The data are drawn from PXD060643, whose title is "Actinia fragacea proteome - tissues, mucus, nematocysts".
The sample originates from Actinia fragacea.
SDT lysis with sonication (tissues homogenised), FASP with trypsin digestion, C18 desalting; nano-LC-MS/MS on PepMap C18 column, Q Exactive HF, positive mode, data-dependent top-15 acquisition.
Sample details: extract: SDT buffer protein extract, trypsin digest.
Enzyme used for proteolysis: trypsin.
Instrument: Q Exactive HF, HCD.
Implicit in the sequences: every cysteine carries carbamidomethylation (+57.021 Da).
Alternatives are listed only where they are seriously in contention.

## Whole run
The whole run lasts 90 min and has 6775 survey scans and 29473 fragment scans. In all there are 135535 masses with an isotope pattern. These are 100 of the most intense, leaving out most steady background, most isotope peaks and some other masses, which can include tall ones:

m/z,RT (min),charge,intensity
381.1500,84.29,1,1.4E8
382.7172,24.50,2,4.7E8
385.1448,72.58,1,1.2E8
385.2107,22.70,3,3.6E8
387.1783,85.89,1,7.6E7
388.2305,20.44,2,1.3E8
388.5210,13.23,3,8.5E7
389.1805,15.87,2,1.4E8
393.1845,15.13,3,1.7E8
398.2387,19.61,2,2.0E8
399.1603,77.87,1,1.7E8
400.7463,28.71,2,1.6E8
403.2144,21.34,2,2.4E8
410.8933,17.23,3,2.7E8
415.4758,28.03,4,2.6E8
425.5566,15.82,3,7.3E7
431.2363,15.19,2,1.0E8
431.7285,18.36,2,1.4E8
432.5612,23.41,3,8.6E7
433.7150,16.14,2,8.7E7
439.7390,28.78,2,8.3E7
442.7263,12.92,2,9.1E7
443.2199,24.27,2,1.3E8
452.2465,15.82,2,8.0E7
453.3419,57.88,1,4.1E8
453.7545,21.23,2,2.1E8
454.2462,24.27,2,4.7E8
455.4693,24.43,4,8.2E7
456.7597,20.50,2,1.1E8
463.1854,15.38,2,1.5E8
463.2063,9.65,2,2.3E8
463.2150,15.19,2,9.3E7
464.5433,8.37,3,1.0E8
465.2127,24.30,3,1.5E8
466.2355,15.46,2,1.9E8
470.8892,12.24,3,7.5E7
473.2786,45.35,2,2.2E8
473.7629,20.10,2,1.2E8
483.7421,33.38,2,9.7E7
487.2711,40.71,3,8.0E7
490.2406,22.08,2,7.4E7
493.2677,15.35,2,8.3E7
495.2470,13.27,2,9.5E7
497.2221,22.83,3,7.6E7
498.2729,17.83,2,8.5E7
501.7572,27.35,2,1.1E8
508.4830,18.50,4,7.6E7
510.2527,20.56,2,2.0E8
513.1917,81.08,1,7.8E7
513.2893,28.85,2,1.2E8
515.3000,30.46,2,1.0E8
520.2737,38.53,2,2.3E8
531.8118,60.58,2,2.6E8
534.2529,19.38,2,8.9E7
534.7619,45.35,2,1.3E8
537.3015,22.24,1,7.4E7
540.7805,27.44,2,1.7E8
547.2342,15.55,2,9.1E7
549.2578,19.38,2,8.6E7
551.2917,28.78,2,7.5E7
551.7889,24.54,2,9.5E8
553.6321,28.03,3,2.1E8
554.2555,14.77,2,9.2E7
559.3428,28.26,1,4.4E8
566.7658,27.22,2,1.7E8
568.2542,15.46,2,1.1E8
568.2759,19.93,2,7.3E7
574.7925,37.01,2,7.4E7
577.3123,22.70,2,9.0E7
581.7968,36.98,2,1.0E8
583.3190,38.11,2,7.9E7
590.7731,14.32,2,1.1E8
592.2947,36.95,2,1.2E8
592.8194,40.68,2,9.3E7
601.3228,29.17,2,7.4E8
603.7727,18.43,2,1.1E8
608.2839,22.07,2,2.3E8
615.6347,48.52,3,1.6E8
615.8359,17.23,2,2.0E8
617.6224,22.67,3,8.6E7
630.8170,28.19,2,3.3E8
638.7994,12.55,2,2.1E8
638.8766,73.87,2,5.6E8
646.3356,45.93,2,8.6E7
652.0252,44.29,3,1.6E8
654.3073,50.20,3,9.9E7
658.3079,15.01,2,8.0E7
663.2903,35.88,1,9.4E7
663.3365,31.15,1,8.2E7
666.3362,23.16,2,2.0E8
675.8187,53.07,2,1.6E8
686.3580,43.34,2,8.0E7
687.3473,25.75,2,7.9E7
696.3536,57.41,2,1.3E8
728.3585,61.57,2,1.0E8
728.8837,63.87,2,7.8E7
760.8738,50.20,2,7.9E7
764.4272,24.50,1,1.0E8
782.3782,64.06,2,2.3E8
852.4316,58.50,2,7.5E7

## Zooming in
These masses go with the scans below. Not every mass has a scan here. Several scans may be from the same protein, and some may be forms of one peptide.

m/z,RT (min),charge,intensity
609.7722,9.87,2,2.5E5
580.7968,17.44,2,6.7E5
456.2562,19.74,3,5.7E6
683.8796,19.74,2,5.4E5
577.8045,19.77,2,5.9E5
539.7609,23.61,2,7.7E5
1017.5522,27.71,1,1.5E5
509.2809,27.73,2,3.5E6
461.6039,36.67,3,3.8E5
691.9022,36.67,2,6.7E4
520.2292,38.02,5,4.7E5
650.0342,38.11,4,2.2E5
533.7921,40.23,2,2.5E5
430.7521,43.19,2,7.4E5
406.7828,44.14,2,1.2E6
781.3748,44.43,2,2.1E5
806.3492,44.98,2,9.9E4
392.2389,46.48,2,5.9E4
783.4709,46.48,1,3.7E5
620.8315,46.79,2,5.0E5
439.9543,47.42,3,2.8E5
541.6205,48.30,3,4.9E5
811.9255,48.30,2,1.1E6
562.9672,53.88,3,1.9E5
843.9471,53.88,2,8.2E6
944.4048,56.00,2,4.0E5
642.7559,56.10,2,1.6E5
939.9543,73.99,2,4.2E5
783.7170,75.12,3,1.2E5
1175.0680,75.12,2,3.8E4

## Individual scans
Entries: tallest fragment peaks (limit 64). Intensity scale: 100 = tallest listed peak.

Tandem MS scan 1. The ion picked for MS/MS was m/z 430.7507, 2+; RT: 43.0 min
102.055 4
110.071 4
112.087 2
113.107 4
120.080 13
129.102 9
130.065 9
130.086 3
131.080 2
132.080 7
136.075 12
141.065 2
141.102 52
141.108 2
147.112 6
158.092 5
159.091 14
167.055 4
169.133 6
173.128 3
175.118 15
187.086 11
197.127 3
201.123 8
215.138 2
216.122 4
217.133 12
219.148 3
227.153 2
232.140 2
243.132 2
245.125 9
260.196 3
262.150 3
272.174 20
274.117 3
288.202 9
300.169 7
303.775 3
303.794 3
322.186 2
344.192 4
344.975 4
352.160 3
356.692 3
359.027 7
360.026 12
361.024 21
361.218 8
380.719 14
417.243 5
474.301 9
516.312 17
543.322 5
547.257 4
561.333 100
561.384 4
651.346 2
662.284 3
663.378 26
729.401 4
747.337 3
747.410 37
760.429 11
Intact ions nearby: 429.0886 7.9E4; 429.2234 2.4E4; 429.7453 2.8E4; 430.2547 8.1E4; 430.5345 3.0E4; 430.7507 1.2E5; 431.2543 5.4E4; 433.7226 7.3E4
Plausible peptides:
#1 IWSLVSR	almost certain
From: Uncharacterized protein LOC116287747 (LOC116287747, A0A6P8H1M2, Actinia tenebrosa)
Peak assignments:
102.055 4 n/a
110.071 4 n/a
112.087 2 immonium R-NH3
113.107 4 n/a
120.080 13 n/a
129.102 9 n/a
130.065 9 n/a
130.086 3 n/a
131.080 2 n/a
132.080 7 n/a
136.075 12 n/a
141.065 2 n/a
141.102 52 n/a
141.108 2 n/a
147.112 6 n/a
158.092 5 y_1-NH3
159.091 14 immonium W
167.055 4 n/a
169.133 6 n/a
173.128 3 int SL-CO
175.118 15 y_1
187.086 11 n/a
197.127 3 n/a
201.123 8 int SL
215.138 2 n/a
216.122 4 n/a
217.133 12 n/a
219.148 3 n/a
227.153 2 n/a
232.140 2 n/a
243.132 2 n/a
245.125 9 y_2-NH3
260.196 3 n/a
262.150 3 y_2
272.174 20 a_2
274.117 3 int WS
288.202 9 n/a
300.169 7 b_2
303.775 3 n/a
303.794 3 n/a
322.186 2 n/a
344.192 4 y_3-NH3
344.975 4 n/a
352.160 3 n/a
356.692 3 n/a
359.027 7 n/a
360.026 12 n/a
361.024 21 n/a
361.218 8 y_3
380.719 14 n/a
417.243 5 n/a
474.301 9 y_4
516.312 17 n/a
543.322 5 y_5-H2O
547.257 4 n/a
561.333 100 y_5
561.384 4 n/a
651.346 2 n/a
662.284 3 n/a
663.378 26 n/a
729.401 4 y_6-H2O
747.337 3 n/a
747.410 37 y_6
760.429 11 n/a

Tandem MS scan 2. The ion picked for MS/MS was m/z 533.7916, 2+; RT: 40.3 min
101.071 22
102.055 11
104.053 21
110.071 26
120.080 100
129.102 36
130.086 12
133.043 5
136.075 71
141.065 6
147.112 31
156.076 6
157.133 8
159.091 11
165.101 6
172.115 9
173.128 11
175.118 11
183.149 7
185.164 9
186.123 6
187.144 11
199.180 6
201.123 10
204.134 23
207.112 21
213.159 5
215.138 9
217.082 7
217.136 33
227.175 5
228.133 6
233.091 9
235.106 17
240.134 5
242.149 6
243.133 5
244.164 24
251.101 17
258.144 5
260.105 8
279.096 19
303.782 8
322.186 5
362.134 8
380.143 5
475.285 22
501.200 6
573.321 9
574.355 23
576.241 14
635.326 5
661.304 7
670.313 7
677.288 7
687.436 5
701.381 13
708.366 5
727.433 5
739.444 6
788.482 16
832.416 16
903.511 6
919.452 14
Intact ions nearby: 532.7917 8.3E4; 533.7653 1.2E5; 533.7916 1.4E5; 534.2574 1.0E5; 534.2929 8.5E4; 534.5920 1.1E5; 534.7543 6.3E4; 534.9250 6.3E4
Plausible peptides:
#1 YDTLVGTIGK	almost certain
From: M-phase phosphoprotein 6-like (LOC116304719, A0A6P8IW80, Actinia tenebrosa)
Peak assignments:
101.071 22 n/a
102.055 11 n/a
104.053 21 n/a
110.071 26 n/a
120.080 100 n/a
129.102 36 y_1-H2O
130.086 12 y_1-NH3
133.043 5 n/a
136.075 71 immonium Y
141.065 6 n/a
147.112 31 y_1
156.076 6 n/a
157.133 8 n/a
159.091 11 n/a
165.101 6 n/a
172.115 9 n/a
173.128 11 n/a
175.118 11 n/a
183.149 7 n/a
185.164 9 n/a
186.123 6 y_2-H2O
187.144 11 n/a
199.180 6 n/a
201.123 10 n/a
204.134 23 y_2
207.112 21 n/a
213.159 5 n/a
215.138 9 n/a
217.082 7 n/a
217.136 33 n/a
227.175 5 n/a
228.133 6 n/a
233.091 9 n/a
235.106 17 n/a
240.134 5 int VGT-H2O
242.149 6 n/a
243.133 5 n/a
244.164 24 n/a
251.101 17 a_2
258.144 5 int VGT
260.105 8 n/a
279.096 19 b_2
303.782 8 n/a
322.186 5 n/a
362.134 8 b_3-H2O
380.143 5 b_3
475.285 22 y_5
501.200 6 n/a
573.321 9 n/a
574.355 23 y_6
576.241 14 n/a
635.326 5 n/a
661.304 7 n/a
670.313 7 n/a
677.288 7 n/a
687.436 5 y_7
701.381 13 n/a
708.366 5 n/a
727.433 5 n/a
739.444 6 n/a
788.482 16 y_8
832.416 16 n/a
903.511 6 y_9
919.452 14 n/a

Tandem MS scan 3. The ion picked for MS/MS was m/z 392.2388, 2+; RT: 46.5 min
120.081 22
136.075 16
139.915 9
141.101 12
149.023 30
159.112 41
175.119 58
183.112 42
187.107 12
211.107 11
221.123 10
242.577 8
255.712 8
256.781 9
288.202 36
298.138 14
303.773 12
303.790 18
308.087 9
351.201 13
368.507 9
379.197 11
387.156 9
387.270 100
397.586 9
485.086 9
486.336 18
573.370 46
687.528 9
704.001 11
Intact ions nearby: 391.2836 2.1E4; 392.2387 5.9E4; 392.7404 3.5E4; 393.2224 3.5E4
Plausible peptides:
#1 [Gln->pyro-Glu]-QVSVVIR	almost certain
From: Counting factor 60-like (LOC116299823, A0A6P8I8L1, Actinia tenebrosa)
Peak assignments:
120.081 22 n/a
136.075 16 n/a
139.915 9 n/a
141.101 12 n/a
149.023 30 n/a
159.112 41 int VS-CO
175.119 58 y_1
183.112 42 a_2
187.107 12 int VS
211.107 11 b_2
221.123 10 n/a
242.577 8 n/a
255.712 8 n/a
256.781 9 n/a
288.202 36 y_2
298.138 14 b_3
303.773 12 n/a
303.790 18 n/a
308.087 9 n/a
351.201 13 n/a
368.507 9 n/a
379.197 11 b_4-H2O
387.156 9 n/a
387.270 100 y_3
397.586 9 n/a
485.086 9 n/a
486.336 18 y_4
573.370 46 y_5
687.528 9 n/a
704.001 11 n/a

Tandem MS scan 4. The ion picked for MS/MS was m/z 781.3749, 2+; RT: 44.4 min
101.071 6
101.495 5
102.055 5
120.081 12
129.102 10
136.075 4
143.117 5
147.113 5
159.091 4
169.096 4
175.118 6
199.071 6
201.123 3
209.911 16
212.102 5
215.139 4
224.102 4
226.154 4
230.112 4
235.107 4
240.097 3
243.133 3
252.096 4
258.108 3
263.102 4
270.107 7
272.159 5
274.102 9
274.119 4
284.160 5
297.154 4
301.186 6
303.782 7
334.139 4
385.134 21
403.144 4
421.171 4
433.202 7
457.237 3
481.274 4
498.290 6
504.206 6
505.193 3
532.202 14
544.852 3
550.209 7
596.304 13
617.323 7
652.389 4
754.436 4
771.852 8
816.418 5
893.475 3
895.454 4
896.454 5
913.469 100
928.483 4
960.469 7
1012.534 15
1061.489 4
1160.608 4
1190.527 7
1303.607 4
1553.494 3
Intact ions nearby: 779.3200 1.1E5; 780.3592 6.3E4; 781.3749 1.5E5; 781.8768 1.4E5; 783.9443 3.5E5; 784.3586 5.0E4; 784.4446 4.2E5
Plausible peptides:
#1 ESADFVPAQALDGNK	almost certain
From: Uncharacterized protein LOC116290199 (LOC116290199, A0A6P8HK43, Actinia tenebrosa)
Peak assignments:
101.071 6 immonium Q
101.495 5 n/a
102.055 5 a_1
120.081 12 immonium F
129.102 10 y_1-H2O
136.075 4 n/a
143.117 5 n/a
147.113 5 y_1
159.091 4 n/a
169.096 4 int PA
175.118 6 n/a
199.071 6 b_2-H2O
201.123 3 n/a
209.911 16 n/a
212.102 5 n/a
215.139 4 n/a
224.102 4 n/a
226.154 4 n/a
230.112 4 n/a
235.107 4 int DF-CO
240.097 3 n/a
243.133 3 n/a
252.096 4 n/a
258.108 3 n/a
263.102 4 int DF
270.107 7 b_3-H2O
272.159 5 n/a
274.102 9 int SAD
274.119 4 n/a
284.160 5 n/a
297.154 4 int PAQ
301.186 6 n/a
303.782 7 n/a
334.139 4 int ADF
385.134 21 b_4-H2O
403.144 4 b_4
421.171 4 int SADF
433.202 7 y_4
457.237 3 y_9^2+
481.274 4 int PAQAL
498.290 6 n/a
504.206 6 n/a
505.193 3 n/a
532.202 14 b_5-H2O
544.852 3 n/a
550.209 7 b_5
596.304 13 int PAQALD
617.323 7 y_6
652.389 4 n/a
754.436 4 n/a
771.852 8 n/a
816.418 5 y_8
893.475 3 n/a
895.454 4 y_9-H2O
896.454 5 y_9-NH3
913.469 100 y_9
928.483 4 n/a
960.469 7 n/a
1012.534 15 y_10
1061.489 4 n/a
1160.608 4 n/a
1190.527 7 n/a
1303.607 4 n/a
1553.494 3 n/a

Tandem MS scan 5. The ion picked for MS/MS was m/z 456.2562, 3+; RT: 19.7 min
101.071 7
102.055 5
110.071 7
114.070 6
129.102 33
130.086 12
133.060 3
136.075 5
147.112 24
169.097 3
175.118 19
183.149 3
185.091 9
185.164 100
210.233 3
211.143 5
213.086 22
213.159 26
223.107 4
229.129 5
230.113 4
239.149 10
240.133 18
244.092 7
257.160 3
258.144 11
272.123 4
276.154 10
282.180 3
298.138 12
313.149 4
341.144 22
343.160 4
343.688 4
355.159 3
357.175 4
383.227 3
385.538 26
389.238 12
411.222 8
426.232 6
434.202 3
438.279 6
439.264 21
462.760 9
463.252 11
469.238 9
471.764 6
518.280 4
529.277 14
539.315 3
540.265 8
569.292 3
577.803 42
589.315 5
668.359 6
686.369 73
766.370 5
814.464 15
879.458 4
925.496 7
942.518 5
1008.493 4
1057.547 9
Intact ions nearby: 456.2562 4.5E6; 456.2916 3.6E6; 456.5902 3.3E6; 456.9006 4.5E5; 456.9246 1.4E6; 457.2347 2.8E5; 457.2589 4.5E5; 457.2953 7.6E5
Plausible peptides:
#1 LVPDQKPAEIEK	almost certain
From: Cytosolic non-specific dipeptidase-like isoform X1 (LOC116307316, A0A6P8J1E9, Actinia tenebrosa)
Peak assignments:
101.071 7 immonium Q
102.055 5 immonium E
110.071 7 n/a
114.070 6 n/a
129.102 33 y_1-H2O
130.086 12 y_1-NH3
133.060 3 n/a
136.075 5 n/a
147.112 24 y_1
169.097 3 int PA
175.118 19 n/a
183.149 3 n/a
185.091 9 int PD-CO
185.164 100 a_2
210.233 3 n/a
211.143 5 n/a
213.086 22 int PD
213.159 26 b_2
223.107 4 n/a
229.129 5 n/a
230.113 4 n/a
239.149 10 n/a
240.133 18 n/a
244.092 7 int DQ
257.160 3 int QK
258.144 11 y_2-H2O
272.123 4 n/a
276.154 10 y_2
282.180 3 n/a
298.138 12 int PAE
313.149 4 n/a
341.144 22 int PDQ
343.160 4 n/a
343.688 4 y_6^2+
355.159 3 n/a
357.175 4 n/a
383.227 3 n/a
385.538 26 y_10^3+
389.238 12 y_3
411.222 8 int PAEI
426.232 6 int KPAE
434.202 3 n/a
438.279 6 n/a
439.264 21 n/a
462.760 9 y_8-H2O^2+
463.252 11 y_8-NH3^2+
469.238 9 int PDQK
471.764 6 y_8^2+
518.280 4 y_4
529.277 14 y_9^2+
539.315 3 n/a
540.265 8 int PAEIE
569.292 3 y_10-NH3^2+
577.803 42 y_10^2+
589.315 5 y_5
668.359 6 y_6-H2O
686.369 73 y_6
766.370 5 n/a
814.464 15 y_7
879.458 4 n/a
925.496 7 y_8-NH3
942.518 5 y_8
1008.493 4 n/a
1057.547 9 y_9

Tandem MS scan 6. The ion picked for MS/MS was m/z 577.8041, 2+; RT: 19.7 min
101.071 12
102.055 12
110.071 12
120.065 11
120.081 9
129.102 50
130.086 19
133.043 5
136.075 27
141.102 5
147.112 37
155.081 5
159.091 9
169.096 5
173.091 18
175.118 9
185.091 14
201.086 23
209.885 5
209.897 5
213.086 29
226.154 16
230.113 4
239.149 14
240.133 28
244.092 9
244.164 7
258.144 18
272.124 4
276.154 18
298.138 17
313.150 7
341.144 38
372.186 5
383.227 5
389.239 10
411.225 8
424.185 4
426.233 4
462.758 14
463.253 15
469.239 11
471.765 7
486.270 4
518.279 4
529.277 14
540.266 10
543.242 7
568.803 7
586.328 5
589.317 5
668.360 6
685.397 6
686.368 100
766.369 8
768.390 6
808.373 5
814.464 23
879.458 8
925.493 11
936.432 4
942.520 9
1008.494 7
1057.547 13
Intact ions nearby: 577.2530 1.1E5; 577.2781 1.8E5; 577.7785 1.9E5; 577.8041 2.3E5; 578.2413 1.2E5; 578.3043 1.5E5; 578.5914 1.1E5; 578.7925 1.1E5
Relative to scan 5, the neutral mass is about 212.15 Da lighter. The two peak together, so the shorter may have broken off the longer in the ion source. The peaks in common include that scan's y_4, y_5, y_6, y_7, y_8, y_8^2+, y_9 and y_9^2+.
Plausible peptides:
#1 PDQKPAEIEK	almost certain
From: Cytosolic non-specific dipeptidase-like isoform X1 (LOC116307316, A0A6P8J1E9, Actinia tenebrosa)
Peak assignments:
101.071 12 immonium Q
102.055 12 immonium E
110.071 12 n/a
120.065 11 n/a
120.081 9 n/a
129.102 50 y_1-H2O
130.086 19 y_1-NH3
133.043 5 n/a
136.075 27 n/a
141.102 5 int PA-CO
147.112 37 y_1
155.081 5 n/a
159.091 9 n/a
169.096 5 int PA
173.091 18 int AE-CO
175.118 9 n/a
185.091 14 a_2
201.086 23 int AE
209.885 5 n/a
209.897 5 n/a
213.086 29 b_2
226.154 16 int KP
230.113 4 n/a
239.149 14 n/a
240.133 28 n/a
244.092 9 int DQ
244.164 7 n/a
258.144 18 y_2-H2O
272.124 4 n/a
276.154 18 y_2
298.138 17 int PAE
313.150 7 a_3
341.144 38 b_3
372.186 5 int DQK
383.227 5 n/a
389.239 10 y_3
411.225 8 int PAEI
424.185 4 n/a
426.233 4 int KPAE
462.758 14 y_8-H2O^2+
463.253 15 y_8-NH3^2+
469.239 11 b_4
471.765 7 y_8^2+
486.270 4 n/a
518.279 4 y_4
529.277 14 y_9^2+
540.266 10 int PAEIE
543.242 7 n/a
568.803 7 precursor-H2O^2+
586.328 5 n/a
589.317 5 y_5
668.360 6 y_6-H2O
685.397 6 n/a
686.368 100 y_6
766.369 8 b_7
768.390 6 n/a
808.373 5 n/a
814.464 23 y_7
879.458 8 b_8
925.493 11 y_8-NH3
936.432 4 n/a
942.520 9 y_8
1008.494 7 b_9
1057.547 13 y_9

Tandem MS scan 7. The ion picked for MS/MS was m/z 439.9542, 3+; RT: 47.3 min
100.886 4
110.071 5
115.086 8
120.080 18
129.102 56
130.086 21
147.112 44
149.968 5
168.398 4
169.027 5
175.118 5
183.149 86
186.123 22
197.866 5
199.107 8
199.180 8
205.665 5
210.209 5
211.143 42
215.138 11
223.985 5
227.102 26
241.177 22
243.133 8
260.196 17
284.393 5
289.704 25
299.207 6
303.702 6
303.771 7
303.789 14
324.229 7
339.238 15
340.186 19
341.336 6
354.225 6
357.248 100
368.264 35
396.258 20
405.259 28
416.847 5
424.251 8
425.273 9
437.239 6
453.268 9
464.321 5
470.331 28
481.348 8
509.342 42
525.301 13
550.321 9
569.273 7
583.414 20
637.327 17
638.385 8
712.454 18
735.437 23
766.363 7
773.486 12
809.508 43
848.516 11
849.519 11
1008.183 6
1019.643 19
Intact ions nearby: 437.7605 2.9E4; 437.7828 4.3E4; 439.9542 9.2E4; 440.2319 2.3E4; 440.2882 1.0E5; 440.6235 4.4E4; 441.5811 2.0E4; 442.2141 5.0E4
Plausible peptides:
#1 LGKPIPEILPIK	almost certain
From: Zinc finger RNA-binding protein-like (LOC116290562, A0A6P8HAJ9, Actinia tenebrosa)
Peak assignments:
100.886 4 n/a
110.071 5 n/a
115.086 8 n/a
120.080 18 n/a
129.102 56 y_1-H2O
130.086 21 y_1-NH3
147.112 44 y_1
149.968 5 n/a
168.398 4 n/a
169.027 5 n/a
175.118 5 n/a
183.149 86 int PI-CO
186.123 22 int GK
197.866 5 n/a
199.107 8 int PE-CO
199.180 8 n/a
205.665 5 n/a
210.209 5 n/a
211.143 42 int PI
215.138 11 int EI-CO
223.985 5 n/a
227.102 26 int PE
241.177 22 n/a
243.133 8 int EI
260.196 17 y_2
284.393 5 n/a
289.704 25 n/a
299.207 6 b_3
303.702 6 b_6^2+
303.771 7 n/a
303.789 14 n/a
324.229 7 int ILP
339.238 15 y_3-H2O
340.186 19 int IPE
341.336 6 n/a
354.225 6 n/a
357.248 100 y_3
368.264 35 a_4
396.258 20 b_4
405.259 28 y_7^2+
416.847 5 n/a
424.251 8 n/a
425.273 9 n/a
437.239 6 int PIPE
453.268 9 int IPEI
464.321 5 n/a
470.331 28 y_4
481.348 8 a_5
509.342 42 b_5
525.301 13 n/a
550.321 9 int PIPEI
569.273 7 n/a
583.414 20 y_5
637.327 17 n/a
638.385 8 n/a
712.454 18 y_6
735.437 23 b_7
766.363 7 n/a
773.486 12 n/a
809.508 43 y_7
848.516 11 b_8
849.519 11 b_8 M+1
1008.183 6 n/a
1019.643 19 y_9

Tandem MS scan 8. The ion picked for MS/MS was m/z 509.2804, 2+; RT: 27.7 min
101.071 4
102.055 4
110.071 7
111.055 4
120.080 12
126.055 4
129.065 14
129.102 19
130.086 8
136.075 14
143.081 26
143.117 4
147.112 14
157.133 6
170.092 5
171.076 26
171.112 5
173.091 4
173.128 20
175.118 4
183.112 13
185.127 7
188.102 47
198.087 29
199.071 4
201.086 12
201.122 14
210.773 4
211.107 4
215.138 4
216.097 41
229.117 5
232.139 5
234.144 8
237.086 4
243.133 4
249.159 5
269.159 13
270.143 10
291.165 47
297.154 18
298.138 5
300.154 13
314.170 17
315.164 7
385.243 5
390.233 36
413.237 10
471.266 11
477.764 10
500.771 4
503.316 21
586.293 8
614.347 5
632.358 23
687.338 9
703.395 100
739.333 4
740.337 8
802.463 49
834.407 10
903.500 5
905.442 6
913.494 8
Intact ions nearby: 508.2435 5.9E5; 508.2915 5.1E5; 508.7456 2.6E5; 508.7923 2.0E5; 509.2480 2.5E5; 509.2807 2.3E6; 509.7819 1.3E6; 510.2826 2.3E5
Plausible peptides:
#1 NTVAEIVGSK	almost certain
From: Carboxypeptidase Q (LOC116289924, A0A6P8H8F7, Actinia tenebrosa)
Peak assignments:
101.071 4 n/a
102.055 4 immonium E
110.071 7 n/a
111.055 4 n/a
120.080 12 n/a
126.055 4 n/a
129.065 14 n/a
129.102 19 y_1-H2O
130.086 8 y_1-NH3
136.075 14 n/a
143.081 26 n/a
143.117 4 int VA-CO
147.112 14 y_1
157.133 6 n/a
170.092 5 n/a
171.076 26 n/a
171.112 5 int VA
173.091 4 int AE-CO
173.128 20 int TV-CO
175.118 4 n/a
183.112 13 int TV-H2O
185.127 7 n/a
188.102 47 a_2
198.087 29 b_2-H2O
199.071 4 b_2-NH3
201.086 12 int AE
201.122 14 int TV
210.773 4 n/a
211.107 4 n/a
215.138 4 int EI-CO
216.097 41 b_2
229.117 5 n/a
232.139 5 n/a
234.144 8 y_2
237.086 4 n/a
243.133 4 int EI
249.159 5 n/a
269.159 13 n/a
270.143 10 n/a
291.165 47 y_3
297.154 18 b_3-H2O
298.138 5 b_3-NH3
300.154 13 int VAE
314.170 17 int AEI
315.164 7 b_3
385.243 5 n/a
390.233 36 y_4
413.237 10 int VAEI
471.266 11 n/a
477.764 10 n/a
500.771 4 precursor-NH3^2+
503.316 21 y_5
586.293 8 n/a
614.347 5 y_6-H2O
632.358 23 y_6
687.338 9 n/a
703.395 100 y_7
739.333 4 n/a
740.337 8 n/a
802.463 49 y_8
834.407 10 n/a
903.500 5 n/a
905.442 6 n/a
913.494 8 n/a

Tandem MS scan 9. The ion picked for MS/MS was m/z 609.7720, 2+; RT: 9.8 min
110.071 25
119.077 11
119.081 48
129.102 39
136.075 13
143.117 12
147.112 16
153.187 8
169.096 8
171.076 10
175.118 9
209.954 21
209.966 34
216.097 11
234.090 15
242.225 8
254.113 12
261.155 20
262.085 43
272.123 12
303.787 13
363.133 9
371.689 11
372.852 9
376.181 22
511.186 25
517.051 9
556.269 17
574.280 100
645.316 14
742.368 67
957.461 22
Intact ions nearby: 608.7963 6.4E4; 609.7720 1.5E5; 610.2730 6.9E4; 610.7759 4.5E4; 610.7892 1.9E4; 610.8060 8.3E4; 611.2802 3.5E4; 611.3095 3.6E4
Plausible peptides:
#1 TCTNPTPAN[Deamidated]GGK	almost certain
From: A disintegrin and metalloproteinase with thrombospondin motifs adt-1-like isoform X1 (LOC116297102, A0A6P8I8Z5, Actinia tenebrosa)
Peak assignments:
110.071 25 n/a
119.077 11 n/a
119.081 48 n/a
129.102 39 y_1-H2O
136.075 13 n/a
143.117 12 n/a
147.112 16 y_1
153.187 8 n/a
169.096 8 n/a
171.076 10 n/a
175.118 9 n/a
209.954 21 n/a
209.966 34 n/a
216.097 11 n/a
234.090 15 a_2
242.225 8 n/a
254.113 12 n/a
261.155 20 y_3
262.085 43 b_2
272.123 12 n/a
303.787 13 n/a
363.133 9 b_3
371.689 11 y_8^2+
372.852 9 n/a
376.181 22 y_4
511.186 25 n/a
517.051 9 n/a
556.269 17 n/a
574.280 100 n/a
645.316 14 y_7
742.368 67 y_8
957.461 22 y_10

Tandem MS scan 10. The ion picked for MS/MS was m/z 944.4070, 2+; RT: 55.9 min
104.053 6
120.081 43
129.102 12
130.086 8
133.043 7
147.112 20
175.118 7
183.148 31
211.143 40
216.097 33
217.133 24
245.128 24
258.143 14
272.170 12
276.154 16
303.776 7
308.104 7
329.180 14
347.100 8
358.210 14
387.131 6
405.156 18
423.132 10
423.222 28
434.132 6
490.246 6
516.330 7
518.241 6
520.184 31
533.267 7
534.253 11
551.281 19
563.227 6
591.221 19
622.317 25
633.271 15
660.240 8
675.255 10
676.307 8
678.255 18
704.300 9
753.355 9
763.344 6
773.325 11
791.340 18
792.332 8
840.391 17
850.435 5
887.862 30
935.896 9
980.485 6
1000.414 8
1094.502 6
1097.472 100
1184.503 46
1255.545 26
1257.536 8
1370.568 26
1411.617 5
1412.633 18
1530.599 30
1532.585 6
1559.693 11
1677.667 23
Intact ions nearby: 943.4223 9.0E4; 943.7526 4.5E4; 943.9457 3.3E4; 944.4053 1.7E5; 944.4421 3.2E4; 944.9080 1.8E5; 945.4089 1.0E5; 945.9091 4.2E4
Plausible peptides:
#1 LPFCDASPCSMAQFEK	almost certain
From: Counting factor 60-like (LOC116299823, A0A6P8I8L1, Actinia tenebrosa)
Peak assignments:
104.053 6 immonium M
120.081 43 immonium F
129.102 12 y_1-H2O
130.086 8 y_1-NH3
133.043 7 immonium C(cam)
147.112 20 y_1
175.118 7 n/a
183.148 31 a_2
211.143 40 b_2
216.097 33 n/a
217.133 24 int PF-CO
245.128 24 int PF
258.143 14 y_2-H2O
272.170 12 n/a
276.154 16 y_2
303.776 7 n/a
308.104 7 int FC
329.180 14 n/a
347.100 8 int CDA
358.210 14 b_3
387.131 6 n/a
405.156 18 int PFC
423.132 10 int FCD
423.222 28 y_3
434.132 6 int CDAS
490.246 6 a_4
516.330 7 n/a
518.241 6 b_4
520.184 31 int PFCD
533.267 7 y_4-H2O
534.253 11 y_4-NH3
551.281 19 y_4
563.227 6 n/a
591.221 19 int PFCDA
622.317 25 y_5
633.271 15 b_5
660.240 8 n/a
675.255 10 int PCSMAQ
676.307 8 a_6
678.255 18 int PFCDAS
704.300 9 b_6
753.355 9 y_6
763.344 6 a_7
773.325 11 b_7-H2O
791.340 18 b_7
792.332 8 n/a
840.391 17 y_7
850.435 5 n/a
887.862 30 y_15^2+
935.896 9 precursor-NH3^2+
980.485 6 n/a
1000.414 8 y_8
1094.502 6 n/a
1097.472 100 y_9
1184.503 46 y_10
1255.545 26 y_11
1257.536 8 n/a
1370.568 26 y_12
1411.617 5 n/a
1412.633 18 n/a
1530.599 30 y_13
1532.585 6 n/a
1559.693 11 n/a
1677.667 23 y_14

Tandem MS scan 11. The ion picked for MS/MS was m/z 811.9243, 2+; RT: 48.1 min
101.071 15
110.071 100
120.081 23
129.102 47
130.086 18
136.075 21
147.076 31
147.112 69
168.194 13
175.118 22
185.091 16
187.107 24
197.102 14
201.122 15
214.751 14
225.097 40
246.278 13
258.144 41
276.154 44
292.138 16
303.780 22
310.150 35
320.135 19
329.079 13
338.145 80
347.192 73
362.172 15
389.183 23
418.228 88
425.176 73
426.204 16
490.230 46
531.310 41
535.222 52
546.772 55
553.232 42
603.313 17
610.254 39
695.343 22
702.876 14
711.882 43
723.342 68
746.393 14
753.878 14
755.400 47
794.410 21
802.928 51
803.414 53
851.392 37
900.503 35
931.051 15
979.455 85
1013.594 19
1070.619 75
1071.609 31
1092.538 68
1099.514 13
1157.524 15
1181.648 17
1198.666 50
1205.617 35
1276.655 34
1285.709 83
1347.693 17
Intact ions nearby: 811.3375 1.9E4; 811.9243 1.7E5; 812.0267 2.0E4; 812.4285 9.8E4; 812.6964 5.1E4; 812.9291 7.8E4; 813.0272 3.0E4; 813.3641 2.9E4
Plausible peptides:
#1 [Acetyl]-ASHSQGIQQLLAAEK	almost certain
From: V-type proton ATPase subunit G (LOC116294531, A0A6P8HZH9, Actinia tenebrosa)
Peak assignments:
101.071 15 immonium Q
110.071 100 immonium H
120.081 23 n/a
129.102 47 y_1-H2O
130.086 18 y_1-NH3
136.075 21 n/a
147.076 31 n/a
147.112 69 y_1
168.194 13 n/a
175.118 22 n/a
185.091 16 n/a
187.107 24 n/a
197.102 14 int SH-CO
201.122 15 n/a
214.751 14 n/a
225.097 40 int SH
246.278 13 n/a
258.144 41 y_2-H2O
276.154 44 y_2
292.138 16 n/a
303.780 22 n/a
310.150 35 a_3
320.135 19 b_3-H2O
329.079 13 n/a
338.145 80 b_3
347.192 73 y_3
362.172 15 b_7^2+
389.183 23 n/a
418.228 88 y_4
425.176 73 b_4
426.204 16 b_8^2+
490.230 46 b_9^2+
531.310 41 y_5
535.222 52 b_5-H2O
546.772 55 b_10^2+
553.232 42 b_5
603.313 17 b_11^2+
610.254 39 b_6
695.343 22 a_7
702.876 14 y_13-H2O^2+
711.882 43 y_13^2+
723.342 68 b_7
746.393 14 y_14-H2O^2+
753.878 14 n/a
755.400 47 y_14^2+
794.410 21 n/a
802.928 51 n/a
803.414 53 precursor-NH3^2+
851.392 37 b_8
900.503 35 y_8
931.051 15 n/a
979.455 85 b_9
1013.594 19 y_9
1070.619 75 y_10
1071.609 31 n/a
1092.538 68 b_10
1099.514 13 n/a
1157.524 15 n/a
1181.648 17 y_11-NH3
1198.666 50 y_11
1205.617 35 b_11
1276.655 34 b_12
1285.709 83 y_12
1347.693 17 b_13

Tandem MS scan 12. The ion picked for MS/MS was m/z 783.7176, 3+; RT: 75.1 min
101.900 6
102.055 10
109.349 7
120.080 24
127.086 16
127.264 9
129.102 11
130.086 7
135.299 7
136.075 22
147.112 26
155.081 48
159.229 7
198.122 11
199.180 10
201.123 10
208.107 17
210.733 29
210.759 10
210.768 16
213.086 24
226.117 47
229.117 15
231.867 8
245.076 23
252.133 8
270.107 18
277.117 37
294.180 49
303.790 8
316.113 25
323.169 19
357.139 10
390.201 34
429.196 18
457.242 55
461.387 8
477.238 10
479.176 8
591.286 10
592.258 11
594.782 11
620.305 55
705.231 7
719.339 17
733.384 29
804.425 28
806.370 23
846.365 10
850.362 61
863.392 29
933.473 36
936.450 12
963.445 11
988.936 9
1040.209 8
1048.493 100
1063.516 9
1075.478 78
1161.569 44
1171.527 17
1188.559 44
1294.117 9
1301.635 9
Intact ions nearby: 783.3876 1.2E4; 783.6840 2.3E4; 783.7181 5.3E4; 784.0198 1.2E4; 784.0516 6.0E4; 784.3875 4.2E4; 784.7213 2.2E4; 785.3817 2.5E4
Plausible peptides:
#1 GPAPPGNQSGPDIIDEAIYYFK	almost certain
From: Actin-related protein 2/3 complex subunit 3 (LOC116307479, A0A6P8J1X6, Actinia tenebrosa)
Peak assignments:
101.900 6 n/a
102.055 10 immonium E
109.349 7 n/a
120.080 24 immonium F
127.086 16 a_2
127.264 9 n/a
129.102 11 y_1-H2O
130.086 7 y_1-NH3
135.299 7 n/a
136.075 22 immonium Y
147.112 26 y_1
155.081 48 b_2
159.229 7 n/a
198.122 11 a_3
199.180 10 n/a
201.123 10 int DI-CO
208.107 17 b_3-H2O
210.733 29 n/a
210.759 10 n/a
210.768 16 n/a
213.086 24 int PD
226.117 47 b_3
229.117 15 int DI
231.867 8 n/a
245.076 23 int DE
252.133 8 int PPG
270.107 18 int GPD
277.117 37 n/a
294.180 49 y_2
303.790 8 n/a
316.113 25 int DEA
323.169 19 b_4
357.139 10 int SGPD
390.201 34 n/a
429.196 18 int IDEA
457.242 55 y_3
461.387 8 n/a
477.238 10 b_6
479.176 8 n/a
591.286 10 b_7
592.258 11 n/a
594.782 11 n/a
620.305 55 y_4
705.231 7 n/a
719.339 17 b_8
733.384 29 y_5
804.425 28 y_6
806.370 23 b_9
846.365 10 b_10-NH3
850.362 61 n/a
863.392 29 b_10
933.473 36 y_7
936.450 12 n/a
963.445 11 n/a
988.936 9 n/a
1040.209 8 n/a
1048.493 100 y_8
1063.516 9 n/a
1075.478 78 b_12
1161.569 44 y_9
1171.527 17 b_13-NH3
1188.559 44 b_13
1294.117 9 n/a
1301.635 9 b_14

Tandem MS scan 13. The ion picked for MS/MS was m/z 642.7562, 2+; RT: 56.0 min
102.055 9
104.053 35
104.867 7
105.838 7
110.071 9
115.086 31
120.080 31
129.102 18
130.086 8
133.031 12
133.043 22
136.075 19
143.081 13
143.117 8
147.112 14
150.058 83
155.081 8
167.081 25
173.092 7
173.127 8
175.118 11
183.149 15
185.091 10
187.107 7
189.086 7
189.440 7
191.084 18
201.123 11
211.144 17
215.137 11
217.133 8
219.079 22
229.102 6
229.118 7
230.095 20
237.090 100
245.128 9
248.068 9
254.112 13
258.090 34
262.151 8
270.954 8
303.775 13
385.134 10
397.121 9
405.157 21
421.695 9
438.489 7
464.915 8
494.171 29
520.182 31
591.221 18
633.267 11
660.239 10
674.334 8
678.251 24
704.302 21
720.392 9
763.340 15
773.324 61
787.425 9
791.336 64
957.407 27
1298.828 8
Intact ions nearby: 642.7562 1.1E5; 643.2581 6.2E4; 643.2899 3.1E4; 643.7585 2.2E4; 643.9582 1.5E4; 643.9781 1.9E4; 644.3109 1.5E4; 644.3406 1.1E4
Relative to scan 10, the neutral mass is about 603.30 Da lighter. Recurring here: that scan's b_2, b_5, b_6 and b_7. Moved by the same mass: that scan's y_6 to 150.058 (y_1 here), y_7 to 237.090 (y_2 here), y_8 to 397.121 (y_3 here), y_9 to 494.171 (y_4 here).
Plausible peptides:
#1 LPFCDASPCSM	almost certain
From: Counting factor 60-like (LOC116299823, A0A6P8I8L1, Actinia tenebrosa)
Peak assignments:
102.055 9 n/a
104.053 35 immonium M
104.867 7 n/a
105.838 7 n/a
110.071 9 n/a
115.086 31 n/a
120.080 31 immonium F
129.102 18 n/a
130.086 8 n/a
133.031 12 n/a
133.043 22 immonium C(cam)
136.075 19 n/a
143.081 13 n/a
143.117 8 n/a
147.112 14 n/a
150.058 83 y_1
155.081 8 n/a
167.081 25 int SP-H2O
173.092 7 n/a
173.127 8 n/a
175.118 11 n/a
183.149 15 a_2
185.091 10 int SP
187.107 7 n/a
189.086 7 n/a
189.440 7 n/a
191.084 18 n/a
201.123 11 n/a
211.144 17 b_2
215.137 11 n/a
217.133 8 int PF-CO
219.079 22 y_2-H2O
229.102 6 n/a
229.118 7 n/a
230.095 20 int PC-CO
237.090 100 y_2
245.128 9 int PF
248.068 9 int CS
254.112 13 n/a
258.090 34 int PC
262.151 8 n/a
270.954 8 n/a
303.775 13 n/a
385.134 10 n/a
397.121 9 y_3
405.157 21 int PFC
421.695 9 n/a
438.489 7 n/a
464.915 8 n/a
494.171 29 y_4
520.182 31 int PFCD
591.221 18 int PFCDA
633.267 11 b_5
660.239 10 n/a
674.334 8 n/a
678.251 24 int PFCDAS
704.302 21 b_6
720.392 9 n/a
763.340 15 a_7
773.324 61 b_7-H2O
787.425 9 n/a
791.336 64 b_7
957.407 27 n/a
1298.828 8 n/a

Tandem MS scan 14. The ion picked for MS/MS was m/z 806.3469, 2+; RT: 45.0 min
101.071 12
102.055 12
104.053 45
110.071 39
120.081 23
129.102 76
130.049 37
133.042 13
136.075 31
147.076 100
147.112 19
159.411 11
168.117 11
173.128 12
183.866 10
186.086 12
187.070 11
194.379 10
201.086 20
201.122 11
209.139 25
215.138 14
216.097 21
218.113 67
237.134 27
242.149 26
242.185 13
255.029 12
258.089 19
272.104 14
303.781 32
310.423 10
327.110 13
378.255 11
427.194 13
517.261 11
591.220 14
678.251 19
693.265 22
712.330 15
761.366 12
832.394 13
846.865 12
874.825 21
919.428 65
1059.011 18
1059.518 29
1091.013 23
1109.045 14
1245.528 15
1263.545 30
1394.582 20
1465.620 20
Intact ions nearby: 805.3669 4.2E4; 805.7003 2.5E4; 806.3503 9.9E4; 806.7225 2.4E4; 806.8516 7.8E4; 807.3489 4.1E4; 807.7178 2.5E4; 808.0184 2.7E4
Plausible peptides:
#1 KLPFCDASPCSMAQ	almost certain
From: Counting factor 60-like (LOC116299823, A0A6P8I8L1, Actinia tenebrosa)
Peak assignments:
101.071 12 immonium Q
102.055 12 n/a
104.053 45 immonium M
110.071 39 n/a
120.081 23 immonium F
129.102 76 n/a
130.049 37 y_1-NH3
133.042 13 immonium C(cam)
136.075 31 n/a
147.076 100 y_1
147.112 19 n/a
159.411 11 n/a
168.117 11 n/a
173.128 12 n/a
183.866 10 n/a
186.086 12 n/a
187.070 11 int DA
194.379 10 n/a
201.086 20 y_2-NH3
201.122 11 n/a
209.139 25 n/a
215.138 14 n/a
216.097 21 n/a
218.113 67 y_2
237.134 27 n/a
242.149 26 n/a
242.185 13 b_2
255.029 12 n/a
258.089 19 int PC
272.104 14 n/a
303.781 32 n/a
310.423 10 n/a
327.110 13 n/a
378.255 11 n/a
427.194 13 n/a
517.261 11 n/a
591.220 14 int PFCDA
678.251 19 int PFCDAS
693.265 22 y_6
712.330 15 n/a
761.366 12 b_6
832.394 13 b_7
846.865 12 n/a
874.825 21 n/a
919.428 65 b_8
1059.011 18 n/a
1059.518 29 n/a
1091.013 23 n/a
1109.045 14 n/a
1245.528 15 b_11-H2O
1263.545 30 b_11
1394.582 20 b_12
1465.620 20 b_13

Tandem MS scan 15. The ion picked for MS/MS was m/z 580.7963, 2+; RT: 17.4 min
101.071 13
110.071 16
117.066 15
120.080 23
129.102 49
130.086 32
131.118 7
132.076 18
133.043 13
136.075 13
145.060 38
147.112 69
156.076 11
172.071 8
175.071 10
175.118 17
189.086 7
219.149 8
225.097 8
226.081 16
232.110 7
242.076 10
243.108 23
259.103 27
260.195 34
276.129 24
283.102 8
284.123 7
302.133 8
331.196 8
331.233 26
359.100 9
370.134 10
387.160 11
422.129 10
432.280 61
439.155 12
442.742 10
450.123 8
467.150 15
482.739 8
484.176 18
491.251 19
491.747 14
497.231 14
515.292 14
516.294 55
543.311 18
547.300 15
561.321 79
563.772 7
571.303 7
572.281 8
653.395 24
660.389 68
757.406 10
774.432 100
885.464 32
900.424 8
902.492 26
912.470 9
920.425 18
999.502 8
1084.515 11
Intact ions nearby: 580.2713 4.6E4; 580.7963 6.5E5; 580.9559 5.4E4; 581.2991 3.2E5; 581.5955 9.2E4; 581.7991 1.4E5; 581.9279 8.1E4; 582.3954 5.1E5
Plausible peptides:
#1 SGNQNVETALK	almost certain
From: 50 kDa hatching enzyme-like (LOC116289243, A0A6P8HHB5, Actinia tenebrosa)
Peak assignments:
101.071 13 immonium Q
110.071 16 n/a
117.066 15 a_2
120.080 23 n/a
129.102 49 y_1-H2O
130.086 32 y_1-NH3
131.118 7 n/a
132.076 18 n/a
133.043 13 n/a
136.075 13 n/a
145.060 38 b_2
147.112 69 y_1
156.076 11 n/a
172.071 8 int GN
175.071 10 n/a
175.118 17 n/a
189.086 7 n/a
219.149 8 n/a
225.097 8 n/a
226.081 16 n/a
232.110 7 n/a
242.076 10 b_3-NH3
243.108 23 int NQ
259.103 27 b_3
260.195 34 y_2
276.129 24 n/a
283.102 8 n/a
284.123 7 int ETA-H2O
302.133 8 int ETA
331.196 8 n/a
331.233 26 y_3
359.100 9 n/a
370.134 10 b_4-NH3
387.160 11 b_4
422.129 10 n/a
432.280 61 y_4
439.155 12 n/a
442.742 10 y_8-H2O^2+
450.123 8 n/a
467.150 15 n/a
482.739 8 n/a
484.176 18 b_5-NH3
491.251 19 n/a
491.747 14 n/a
497.231 14 n/a
515.292 14 n/a
516.294 55 n/a
543.311 18 y_5-H2O
547.300 15 n/a
561.321 79 y_5
563.772 7 n/a
571.303 7 n/a
572.281 8 precursor-NH3^2+
653.395 24 n/a
660.389 68 y_6
757.406 10 y_7-NH3
774.432 100 y_7
885.464 32 y_8-NH3
900.424 8 n/a
902.492 26 y_8
912.470 9 n/a
920.425 18 n/a
999.502 8 y_9-NH3
1084.515 11 n/a

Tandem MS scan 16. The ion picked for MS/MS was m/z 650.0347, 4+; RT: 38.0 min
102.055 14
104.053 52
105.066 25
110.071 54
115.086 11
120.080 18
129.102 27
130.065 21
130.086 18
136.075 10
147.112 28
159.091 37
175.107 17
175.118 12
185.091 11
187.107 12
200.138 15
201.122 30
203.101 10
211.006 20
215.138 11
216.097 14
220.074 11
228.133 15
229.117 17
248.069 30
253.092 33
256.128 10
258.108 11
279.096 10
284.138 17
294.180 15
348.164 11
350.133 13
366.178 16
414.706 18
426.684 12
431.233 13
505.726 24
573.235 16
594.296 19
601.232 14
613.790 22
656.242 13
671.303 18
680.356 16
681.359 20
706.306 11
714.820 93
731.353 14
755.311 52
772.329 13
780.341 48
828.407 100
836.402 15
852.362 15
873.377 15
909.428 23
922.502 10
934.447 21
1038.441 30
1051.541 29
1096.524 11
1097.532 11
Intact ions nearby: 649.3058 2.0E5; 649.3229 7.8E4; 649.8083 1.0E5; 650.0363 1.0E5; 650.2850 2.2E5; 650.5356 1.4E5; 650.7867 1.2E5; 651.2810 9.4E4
Plausible peptides:
#1 VSMGHGGEPWMSDFNHPHYQAGR	almost certain
From: Cytosolic non-specific dipeptidase-like isoform X1 (LOC116307316, A0A6P8J1E9, Actinia tenebrosa)
Peak assignments:
102.055 14 immonium E
104.053 52 immonium M
105.066 25 n/a
110.071 54 immonium H
115.086 11 n/a
120.080 18 immonium F
129.102 27 n/a
130.065 21 n/a
130.086 18 n/a
136.075 10 immonium Y
147.112 28 n/a
159.091 37 immonium W
175.107 17 n/a
175.118 12 y_1
185.091 11 n/a
187.107 12 b_2
200.138 15 n/a
201.122 30 n/a
203.101 10 n/a
211.006 20 n/a
215.138 11 n/a
216.097 14 n/a
220.074 11 n/a
228.133 15 n/a
229.117 17 n/a
248.069 30 n/a
253.092 33 n/a
256.128 10 n/a
258.108 11 n/a
279.096 10 n/a
284.138 17 int PW
294.180 15 n/a
348.164 11 n/a
350.133 13 int SDF
366.178 16 y_6^2+
414.706 18 y_7^2+
426.684 12 b_9^2+
431.233 13 y_4
505.726 24 n/a
573.235 16 n/a
594.296 19 y_5
601.232 14 n/a
613.790 22 y_10^2+
656.242 13 n/a
671.303 18 y_11^2+
680.356 16 n/a
681.359 20 n/a
706.306 11 y_12-NH3^2+
714.820 93 y_12^2+
731.353 14 y_6
755.311 52 b_8
772.329 13 n/a
780.341 48 y_13^2+
828.407 100 y_7
836.402 15 n/a
852.362 15 b_9
873.377 15 y_14^2+
909.428 23 n/a
922.502 10 n/a
934.447 21 n/a
1038.441 30 b_10
1051.541 29 n/a
1096.524 11 n/a
1097.532 11 n/a

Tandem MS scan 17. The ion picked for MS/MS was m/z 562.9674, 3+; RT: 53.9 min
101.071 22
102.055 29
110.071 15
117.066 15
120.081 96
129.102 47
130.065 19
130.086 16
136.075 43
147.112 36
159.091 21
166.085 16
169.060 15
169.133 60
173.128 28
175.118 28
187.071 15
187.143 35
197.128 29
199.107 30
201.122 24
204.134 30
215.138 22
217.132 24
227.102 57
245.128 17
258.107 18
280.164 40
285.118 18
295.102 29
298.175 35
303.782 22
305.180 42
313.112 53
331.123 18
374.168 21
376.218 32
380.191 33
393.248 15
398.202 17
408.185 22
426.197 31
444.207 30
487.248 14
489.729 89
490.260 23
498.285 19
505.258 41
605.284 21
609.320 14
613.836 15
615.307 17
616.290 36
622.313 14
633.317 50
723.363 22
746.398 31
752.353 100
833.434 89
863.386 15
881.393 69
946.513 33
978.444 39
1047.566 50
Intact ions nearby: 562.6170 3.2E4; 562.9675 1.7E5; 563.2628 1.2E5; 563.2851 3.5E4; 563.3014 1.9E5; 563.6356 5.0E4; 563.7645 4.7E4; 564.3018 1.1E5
Plausible peptides:
#1 EGGSIPVTLSLQEATGK	almost certain
From: Cytosolic non-specific dipeptidase-like isoform X1 (LOC116307316, A0A6P8J1E9, Actinia tenebrosa)
Peak assignments:
101.071 22 immonium Q
102.055 29 a_1
110.071 15 n/a
117.066 15 n/a
120.081 96 n/a
129.102 47 y_1-H2O
130.065 19 n/a
130.086 16 y_1-NH3
136.075 43 n/a
147.112 36 y_1
159.091 21 n/a
166.085 16 n/a
169.060 15 b_2-H2O
169.133 60 n/a
173.128 28 n/a
175.118 28 n/a
187.071 15 b_2
187.143 35 n/a
197.128 29 n/a
199.107 30 n/a
201.122 24 n/a
204.134 30 y_2
215.138 22 n/a
217.132 24 n/a
227.102 57 n/a
245.128 17 n/a
258.107 18 n/a
280.164 40 int SIP-H2O
285.118 18 n/a
295.102 29 n/a
298.175 35 int SIP
303.782 22 n/a
305.180 42 y_3
313.112 53 b_4-H2O
331.123 18 b_4
374.168 21 n/a
376.218 32 y_4
380.191 33 n/a
393.248 15 n/a
398.202 17 n/a
408.185 22 n/a
426.197 31 b_5-H2O
444.207 30 b_5
487.248 14 y_5-H2O
489.729 89 n/a
490.260 23 n/a
498.285 19 n/a
505.258 41 y_5
605.284 21 n/a
609.320 14 n/a
613.836 15 y_12-NH3^2+
615.307 17 y_6-H2O
616.290 36 y_6-NH3
622.313 14 b_7-H2O
633.317 50 y_6
723.363 22 b_8-H2O
746.398 31 y_7
752.353 100 n/a
833.434 89 y_8
863.386 15 n/a
881.393 69 n/a
946.513 33 y_9
978.444 39 n/a
1047.566 50 y_10
Probable co-eluting peptide: FPEFDLSDR (2+), giving y_1 175.118, b_2 245.128, b_3 374.168, y_4 490.260, y_5 605.284, y_6 752.353, y_7 881.393, y_8 978.444

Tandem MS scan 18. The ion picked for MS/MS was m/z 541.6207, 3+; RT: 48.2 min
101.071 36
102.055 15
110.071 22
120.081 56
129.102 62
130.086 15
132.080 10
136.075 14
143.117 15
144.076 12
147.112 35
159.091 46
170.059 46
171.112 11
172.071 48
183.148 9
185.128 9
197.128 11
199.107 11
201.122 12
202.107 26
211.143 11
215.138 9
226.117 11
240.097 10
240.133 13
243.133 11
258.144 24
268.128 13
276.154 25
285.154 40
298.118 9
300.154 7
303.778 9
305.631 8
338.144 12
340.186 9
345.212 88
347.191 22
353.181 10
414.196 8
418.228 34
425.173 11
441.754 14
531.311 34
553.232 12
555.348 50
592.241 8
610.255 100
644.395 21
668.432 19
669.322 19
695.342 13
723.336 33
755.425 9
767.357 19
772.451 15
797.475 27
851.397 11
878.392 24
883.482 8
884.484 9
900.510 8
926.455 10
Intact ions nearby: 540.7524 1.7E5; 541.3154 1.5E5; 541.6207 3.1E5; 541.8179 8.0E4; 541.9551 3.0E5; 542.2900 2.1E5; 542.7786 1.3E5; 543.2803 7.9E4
Same neutral mass as scan 11, in a different charge state and at about the same time. Shared peaks include that scan's b_7, b_8, y_1, y_2, y_3, y_4, y_5 and y_8.
Plausible peptides:
#1 [Acetyl]-ASHSQGIQQLLAAEK	almost certain
From: V-type proton ATPase subunit G (LOC116294531, A0A6P8HZH9, Actinia tenebrosa)
Peak assignments:
101.071 36 immonium Q
102.055 15 immonium E
110.071 22 immonium H
120.081 56 n/a
129.102 62 y_1-H2O
130.086 15 y_1-NH3
132.080 10 n/a
136.075 14 n/a
143.117 15 n/a
144.076 12 n/a
147.112 35 y_1
159.091 46 n/a
170.059 46 n/a
171.112 11 n/a
172.071 48 n/a
183.148 9 n/a
185.128 9 n/a
197.128 11 n/a
199.107 11 n/a
201.122 12 n/a
202.107 26 n/a
211.143 11 n/a
215.138 9 n/a
226.117 11 n/a
240.097 10 n/a
240.133 13 n/a
243.133 11 n/a
258.144 24 y_2-H2O
268.128 13 n/a
276.154 25 y_2
285.154 40 n/a
298.118 9 n/a
300.154 7 n/a
303.778 9 n/a
305.631 8 b_6^2+
338.144 12 b_3
340.186 9 n/a
345.212 88 n/a
347.191 22 y_3
353.181 10 n/a
414.196 8 n/a
418.228 34 y_4
425.173 11 b_4
441.754 14 y_8-H2O^2+
531.311 34 y_5
553.232 12 b_5
555.348 50 n/a
592.241 8 b_6-H2O
610.255 100 b_6
644.395 21 y_6
668.432 19 n/a
669.322 19 n/a
695.342 13 a_7
723.336 33 b_7
755.425 9 y_7-NH3
767.357 19 n/a
772.451 15 y_7
797.475 27 n/a
851.397 11 b_8
878.392 24 n/a
883.482 8 y_8-NH3
884.484 9 y_8-NH3 M+1
900.510 8 y_8
926.455 10 n/a

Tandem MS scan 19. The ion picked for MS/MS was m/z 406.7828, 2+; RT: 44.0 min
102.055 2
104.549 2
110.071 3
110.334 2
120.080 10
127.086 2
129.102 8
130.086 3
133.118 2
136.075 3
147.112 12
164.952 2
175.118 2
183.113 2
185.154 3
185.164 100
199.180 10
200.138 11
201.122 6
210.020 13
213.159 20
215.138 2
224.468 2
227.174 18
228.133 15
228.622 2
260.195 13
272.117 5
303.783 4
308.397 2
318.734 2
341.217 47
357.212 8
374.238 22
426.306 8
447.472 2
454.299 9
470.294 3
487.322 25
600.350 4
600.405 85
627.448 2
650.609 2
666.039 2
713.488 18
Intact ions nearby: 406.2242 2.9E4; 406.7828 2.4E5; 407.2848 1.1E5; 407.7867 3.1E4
Plausible peptides:
#1 VILLNIK	highly likely
From: Uncharacterized protein LOC116287747 (LOC116287747, A0A6P8H1M2, Actinia tenebrosa)
Peak assignments:
102.055 2 n/a
104.549 2 n/a
110.071 3 n/a
110.334 2 n/a
120.080 10 n/a
127.086 2 n/a
129.102 8 y_1-H2O
130.086 3 y_1-NH3
133.118 2 n/a
136.075 3 n/a
147.112 12 y_1
164.952 2 n/a
175.118 2 n/a
183.113 2 n/a
185.154 3 n/a
185.164 100 a_2
199.180 10 int IL-CO
200.138 11 int LN-CO
201.122 6 n/a
210.020 13 n/a
213.159 20 b_2
215.138 2 n/a
224.468 2 n/a
227.174 18 int IL
228.133 15 int LN
228.622 2 n/a
260.195 13 y_2
272.117 5 n/a
303.783 4 n/a
308.397 2 n/a
318.734 2 n/a
341.217 47 int LLN
357.212 8 y_3-NH3
374.238 22 y_3
426.306 8 n/a
447.472 2 n/a
454.299 9 int ILLN
470.294 3 y_4-NH3
487.322 25 y_4
600.350 4 n/a
600.405 85 y_5
627.448 2 n/a
650.609 2 n/a
666.039 2 n/a
713.488 18 y_6

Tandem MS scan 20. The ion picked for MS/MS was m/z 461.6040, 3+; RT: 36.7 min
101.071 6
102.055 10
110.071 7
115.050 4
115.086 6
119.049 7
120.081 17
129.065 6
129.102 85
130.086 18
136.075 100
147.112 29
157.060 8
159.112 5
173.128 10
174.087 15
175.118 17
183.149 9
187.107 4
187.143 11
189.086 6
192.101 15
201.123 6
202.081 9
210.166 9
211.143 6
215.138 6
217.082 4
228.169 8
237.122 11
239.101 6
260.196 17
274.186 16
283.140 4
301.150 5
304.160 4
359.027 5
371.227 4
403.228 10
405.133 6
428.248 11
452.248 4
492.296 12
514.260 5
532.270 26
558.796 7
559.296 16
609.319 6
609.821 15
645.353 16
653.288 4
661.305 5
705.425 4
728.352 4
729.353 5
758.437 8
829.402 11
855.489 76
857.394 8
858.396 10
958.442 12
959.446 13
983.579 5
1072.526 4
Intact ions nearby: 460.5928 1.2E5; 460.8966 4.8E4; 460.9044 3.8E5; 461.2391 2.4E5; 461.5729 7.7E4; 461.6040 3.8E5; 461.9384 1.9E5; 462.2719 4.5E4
Plausible peptides:
#1 NSVVKPLLEEVR	almost certain
From: Counting factor 60-like (LOC116299823, A0A6P8I8L1, Actinia tenebrosa)
Peak assignments:
101.071 6 n/a
102.055 10 immonium E
110.071 7 n/a
115.050 4 n/a
115.086 6 n/a
119.049 7 n/a
120.081 17 n/a
129.065 6 n/a
129.102 85 n/a
130.086 18 n/a
136.075 100 n/a
147.112 29 n/a
157.060 8 n/a
159.112 5 n/a
173.128 10 n/a
174.087 15 a_2
175.118 17 y_1
183.149 9 n/a
187.107 4 n/a
187.143 11 n/a
189.086 6 n/a
192.101 15 n/a
201.123 6 n/a
202.081 9 b_2
210.166 9 n/a
211.143 6 n/a
215.138 6 n/a
217.082 4 n/a
228.169 8 n/a
237.122 11 n/a
239.101 6 n/a
260.196 17 n/a
274.186 16 y_2
283.140 4 b_3-H2O
301.150 5 b_3
304.160 4 n/a
359.027 5 n/a
371.227 4 n/a
403.228 10 y_3
405.133 6 n/a
428.248 11 y_7^2+
452.248 4 n/a
492.296 12 y_8^2+
514.260 5 y_4-H2O
532.270 26 y_4
558.796 7 n/a
559.296 16 n/a
609.319 6 n/a
609.821 15 n/a
645.353 16 y_5
653.288 4 n/a
661.305 5 n/a
705.425 4 n/a
728.352 4 n/a
729.353 5 n/a
758.437 8 y_6
829.402 11 n/a
855.489 76 y_7
857.394 8 n/a
858.396 10 n/a
958.442 12 n/a
959.446 13 n/a
983.579 5 y_8
1072.526 4 n/a

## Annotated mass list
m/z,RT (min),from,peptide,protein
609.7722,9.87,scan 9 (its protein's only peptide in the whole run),TCTNPTPAN[Deamidated]GGK,A disintegrin and metalloproteinase with thrombospondin motifs adt-1-like isoform X1 (A0A6P8I8Z5) (rests on one peptide)
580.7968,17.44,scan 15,SGNQNVETALK,50 kDa hatching enzyme-like (A0A6P8HHB5)
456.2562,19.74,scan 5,LVPDQKPAEIEK,Cytosolic non-specific dipeptidase-like isoform X1 (A0A6P8J1E9)
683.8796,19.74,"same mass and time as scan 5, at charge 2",LVPDQKPAEIEK,Cytosolic non-specific dipeptidase-like isoform X1 (A0A6P8J1E9)
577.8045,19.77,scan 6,PDQKPAEIEK,Cytosolic non-specific dipeptidase-like isoform X1 (A0A6P8J1E9)
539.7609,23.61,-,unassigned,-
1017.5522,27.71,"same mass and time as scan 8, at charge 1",NTVAEIVGSK,Carboxypeptidase Q (A0A6P8H8F7)
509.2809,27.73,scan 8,NTVAEIVGSK,Carboxypeptidase Q (A0A6P8H8F7)
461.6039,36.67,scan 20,NSVVKPLLEEVR,Counting factor 60-like (A0A6P8I8L1)
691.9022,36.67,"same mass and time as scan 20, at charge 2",NSVVKPLLEEVR,Counting factor 60-like (A0A6P8I8L1)
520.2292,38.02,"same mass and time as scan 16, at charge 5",VSMGHGGEPWMSDFNHPHYQAGR,Cytosolic non-specific dipeptidase-like isoform X1 (A0A6P8J1E9)
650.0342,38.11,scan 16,VSMGHGGEPWMSDFNHPHYQAGR,Cytosolic non-specific dipeptidase-like isoform X1 (A0A6P8J1E9)
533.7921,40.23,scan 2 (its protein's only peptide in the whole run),YDTLVGTIGK,M-phase phosphoprotein 6-like (A0A6P8IW80) (rests on one peptide)
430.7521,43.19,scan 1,IWSLVSR,Uncharacterized protein LOC116287747 (A0A6P8H1M2)
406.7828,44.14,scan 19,VILLNIK,Uncharacterized protein LOC116287747 (A0A6P8H1M2)
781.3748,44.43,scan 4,ESADFVPAQALDGNK,Uncharacterized protein LOC116290199 (A0A6P8HK43)
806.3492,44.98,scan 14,KLPFCDASPCSMAQ,Counting factor 60-like (A0A6P8I8L1)
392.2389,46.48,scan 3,[Gln->pyro-Glu]-QVSVVIR,Counting factor 60-like (A0A6P8I8L1)
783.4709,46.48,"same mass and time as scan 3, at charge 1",[Gln->pyro-Glu]-QVSVVIR,Counting factor 60-like (A0A6P8I8L1)
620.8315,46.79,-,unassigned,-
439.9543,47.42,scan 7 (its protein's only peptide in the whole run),LGKPIPEILPIK,Zinc finger RNA-binding protein-like (A0A6P8HAJ9) (rests on one peptide)
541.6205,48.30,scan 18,[Acetyl]-ASHSQGIQQLLAAEK,V-type proton ATPase subunit G (A0A6P8HZH9)
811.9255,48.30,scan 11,[Acetyl]-ASHSQGIQQLLAAEK,V-type proton ATPase subunit G (A0A6P8HZH9)
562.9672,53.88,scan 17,EGGSIPVTLSLQEATGK,Cytosolic non-specific dipeptidase-like isoform X1 (A0A6P8J1E9)
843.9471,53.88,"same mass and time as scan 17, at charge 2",EGGSIPVTLSLQEATGK,Cytosolic non-specific dipeptidase-like isoform X1 (A0A6P8J1E9)
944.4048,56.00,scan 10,LPFCDASPCSMAQFEK,Counting factor 60-like (A0A6P8I8L1)
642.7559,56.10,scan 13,LPFCDASPCSM,Counting factor 60-like (A0A6P8I8L1)
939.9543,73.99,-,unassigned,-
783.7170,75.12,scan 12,GPAPPGNQSGPDIIDEAIYYFK,Actin-related protein 2/3 complex subunit 3 (A0A6P8J1X6)
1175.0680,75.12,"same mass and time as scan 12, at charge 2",GPAPPGNQSGPDIIDEAIYYFK,Actin-related protein 2/3 complex subunit 3 (A0A6P8J1X6)

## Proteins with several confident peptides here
- Scans 1 and 19: 2 peptides of Uncharacterized protein LOC116287747 (LOC116287747, A0A6P8H1M2, Actinia tenebrosa). These scans cover residues 104-110 and 134-140 of its 250 residues.
- Scans 3, 10, 13, 14 and 20: 5 peptides of Counting factor 60-like (LOC116299823, A0A6P8I8L1, Actinia tenebrosa). These scans cover residues 49-55, 230-241 and 395-411 of its 448 residues.
- Scans 5, 6, 16 and 17: 4 peptides of Cytosolic non-specific dipeptidase-like isoform X1 (LOC116307316, A0A6P8J1E9, Actinia tenebrosa). These scans cover residues 346-357, 378-400 and 416-432 of its 475 residues.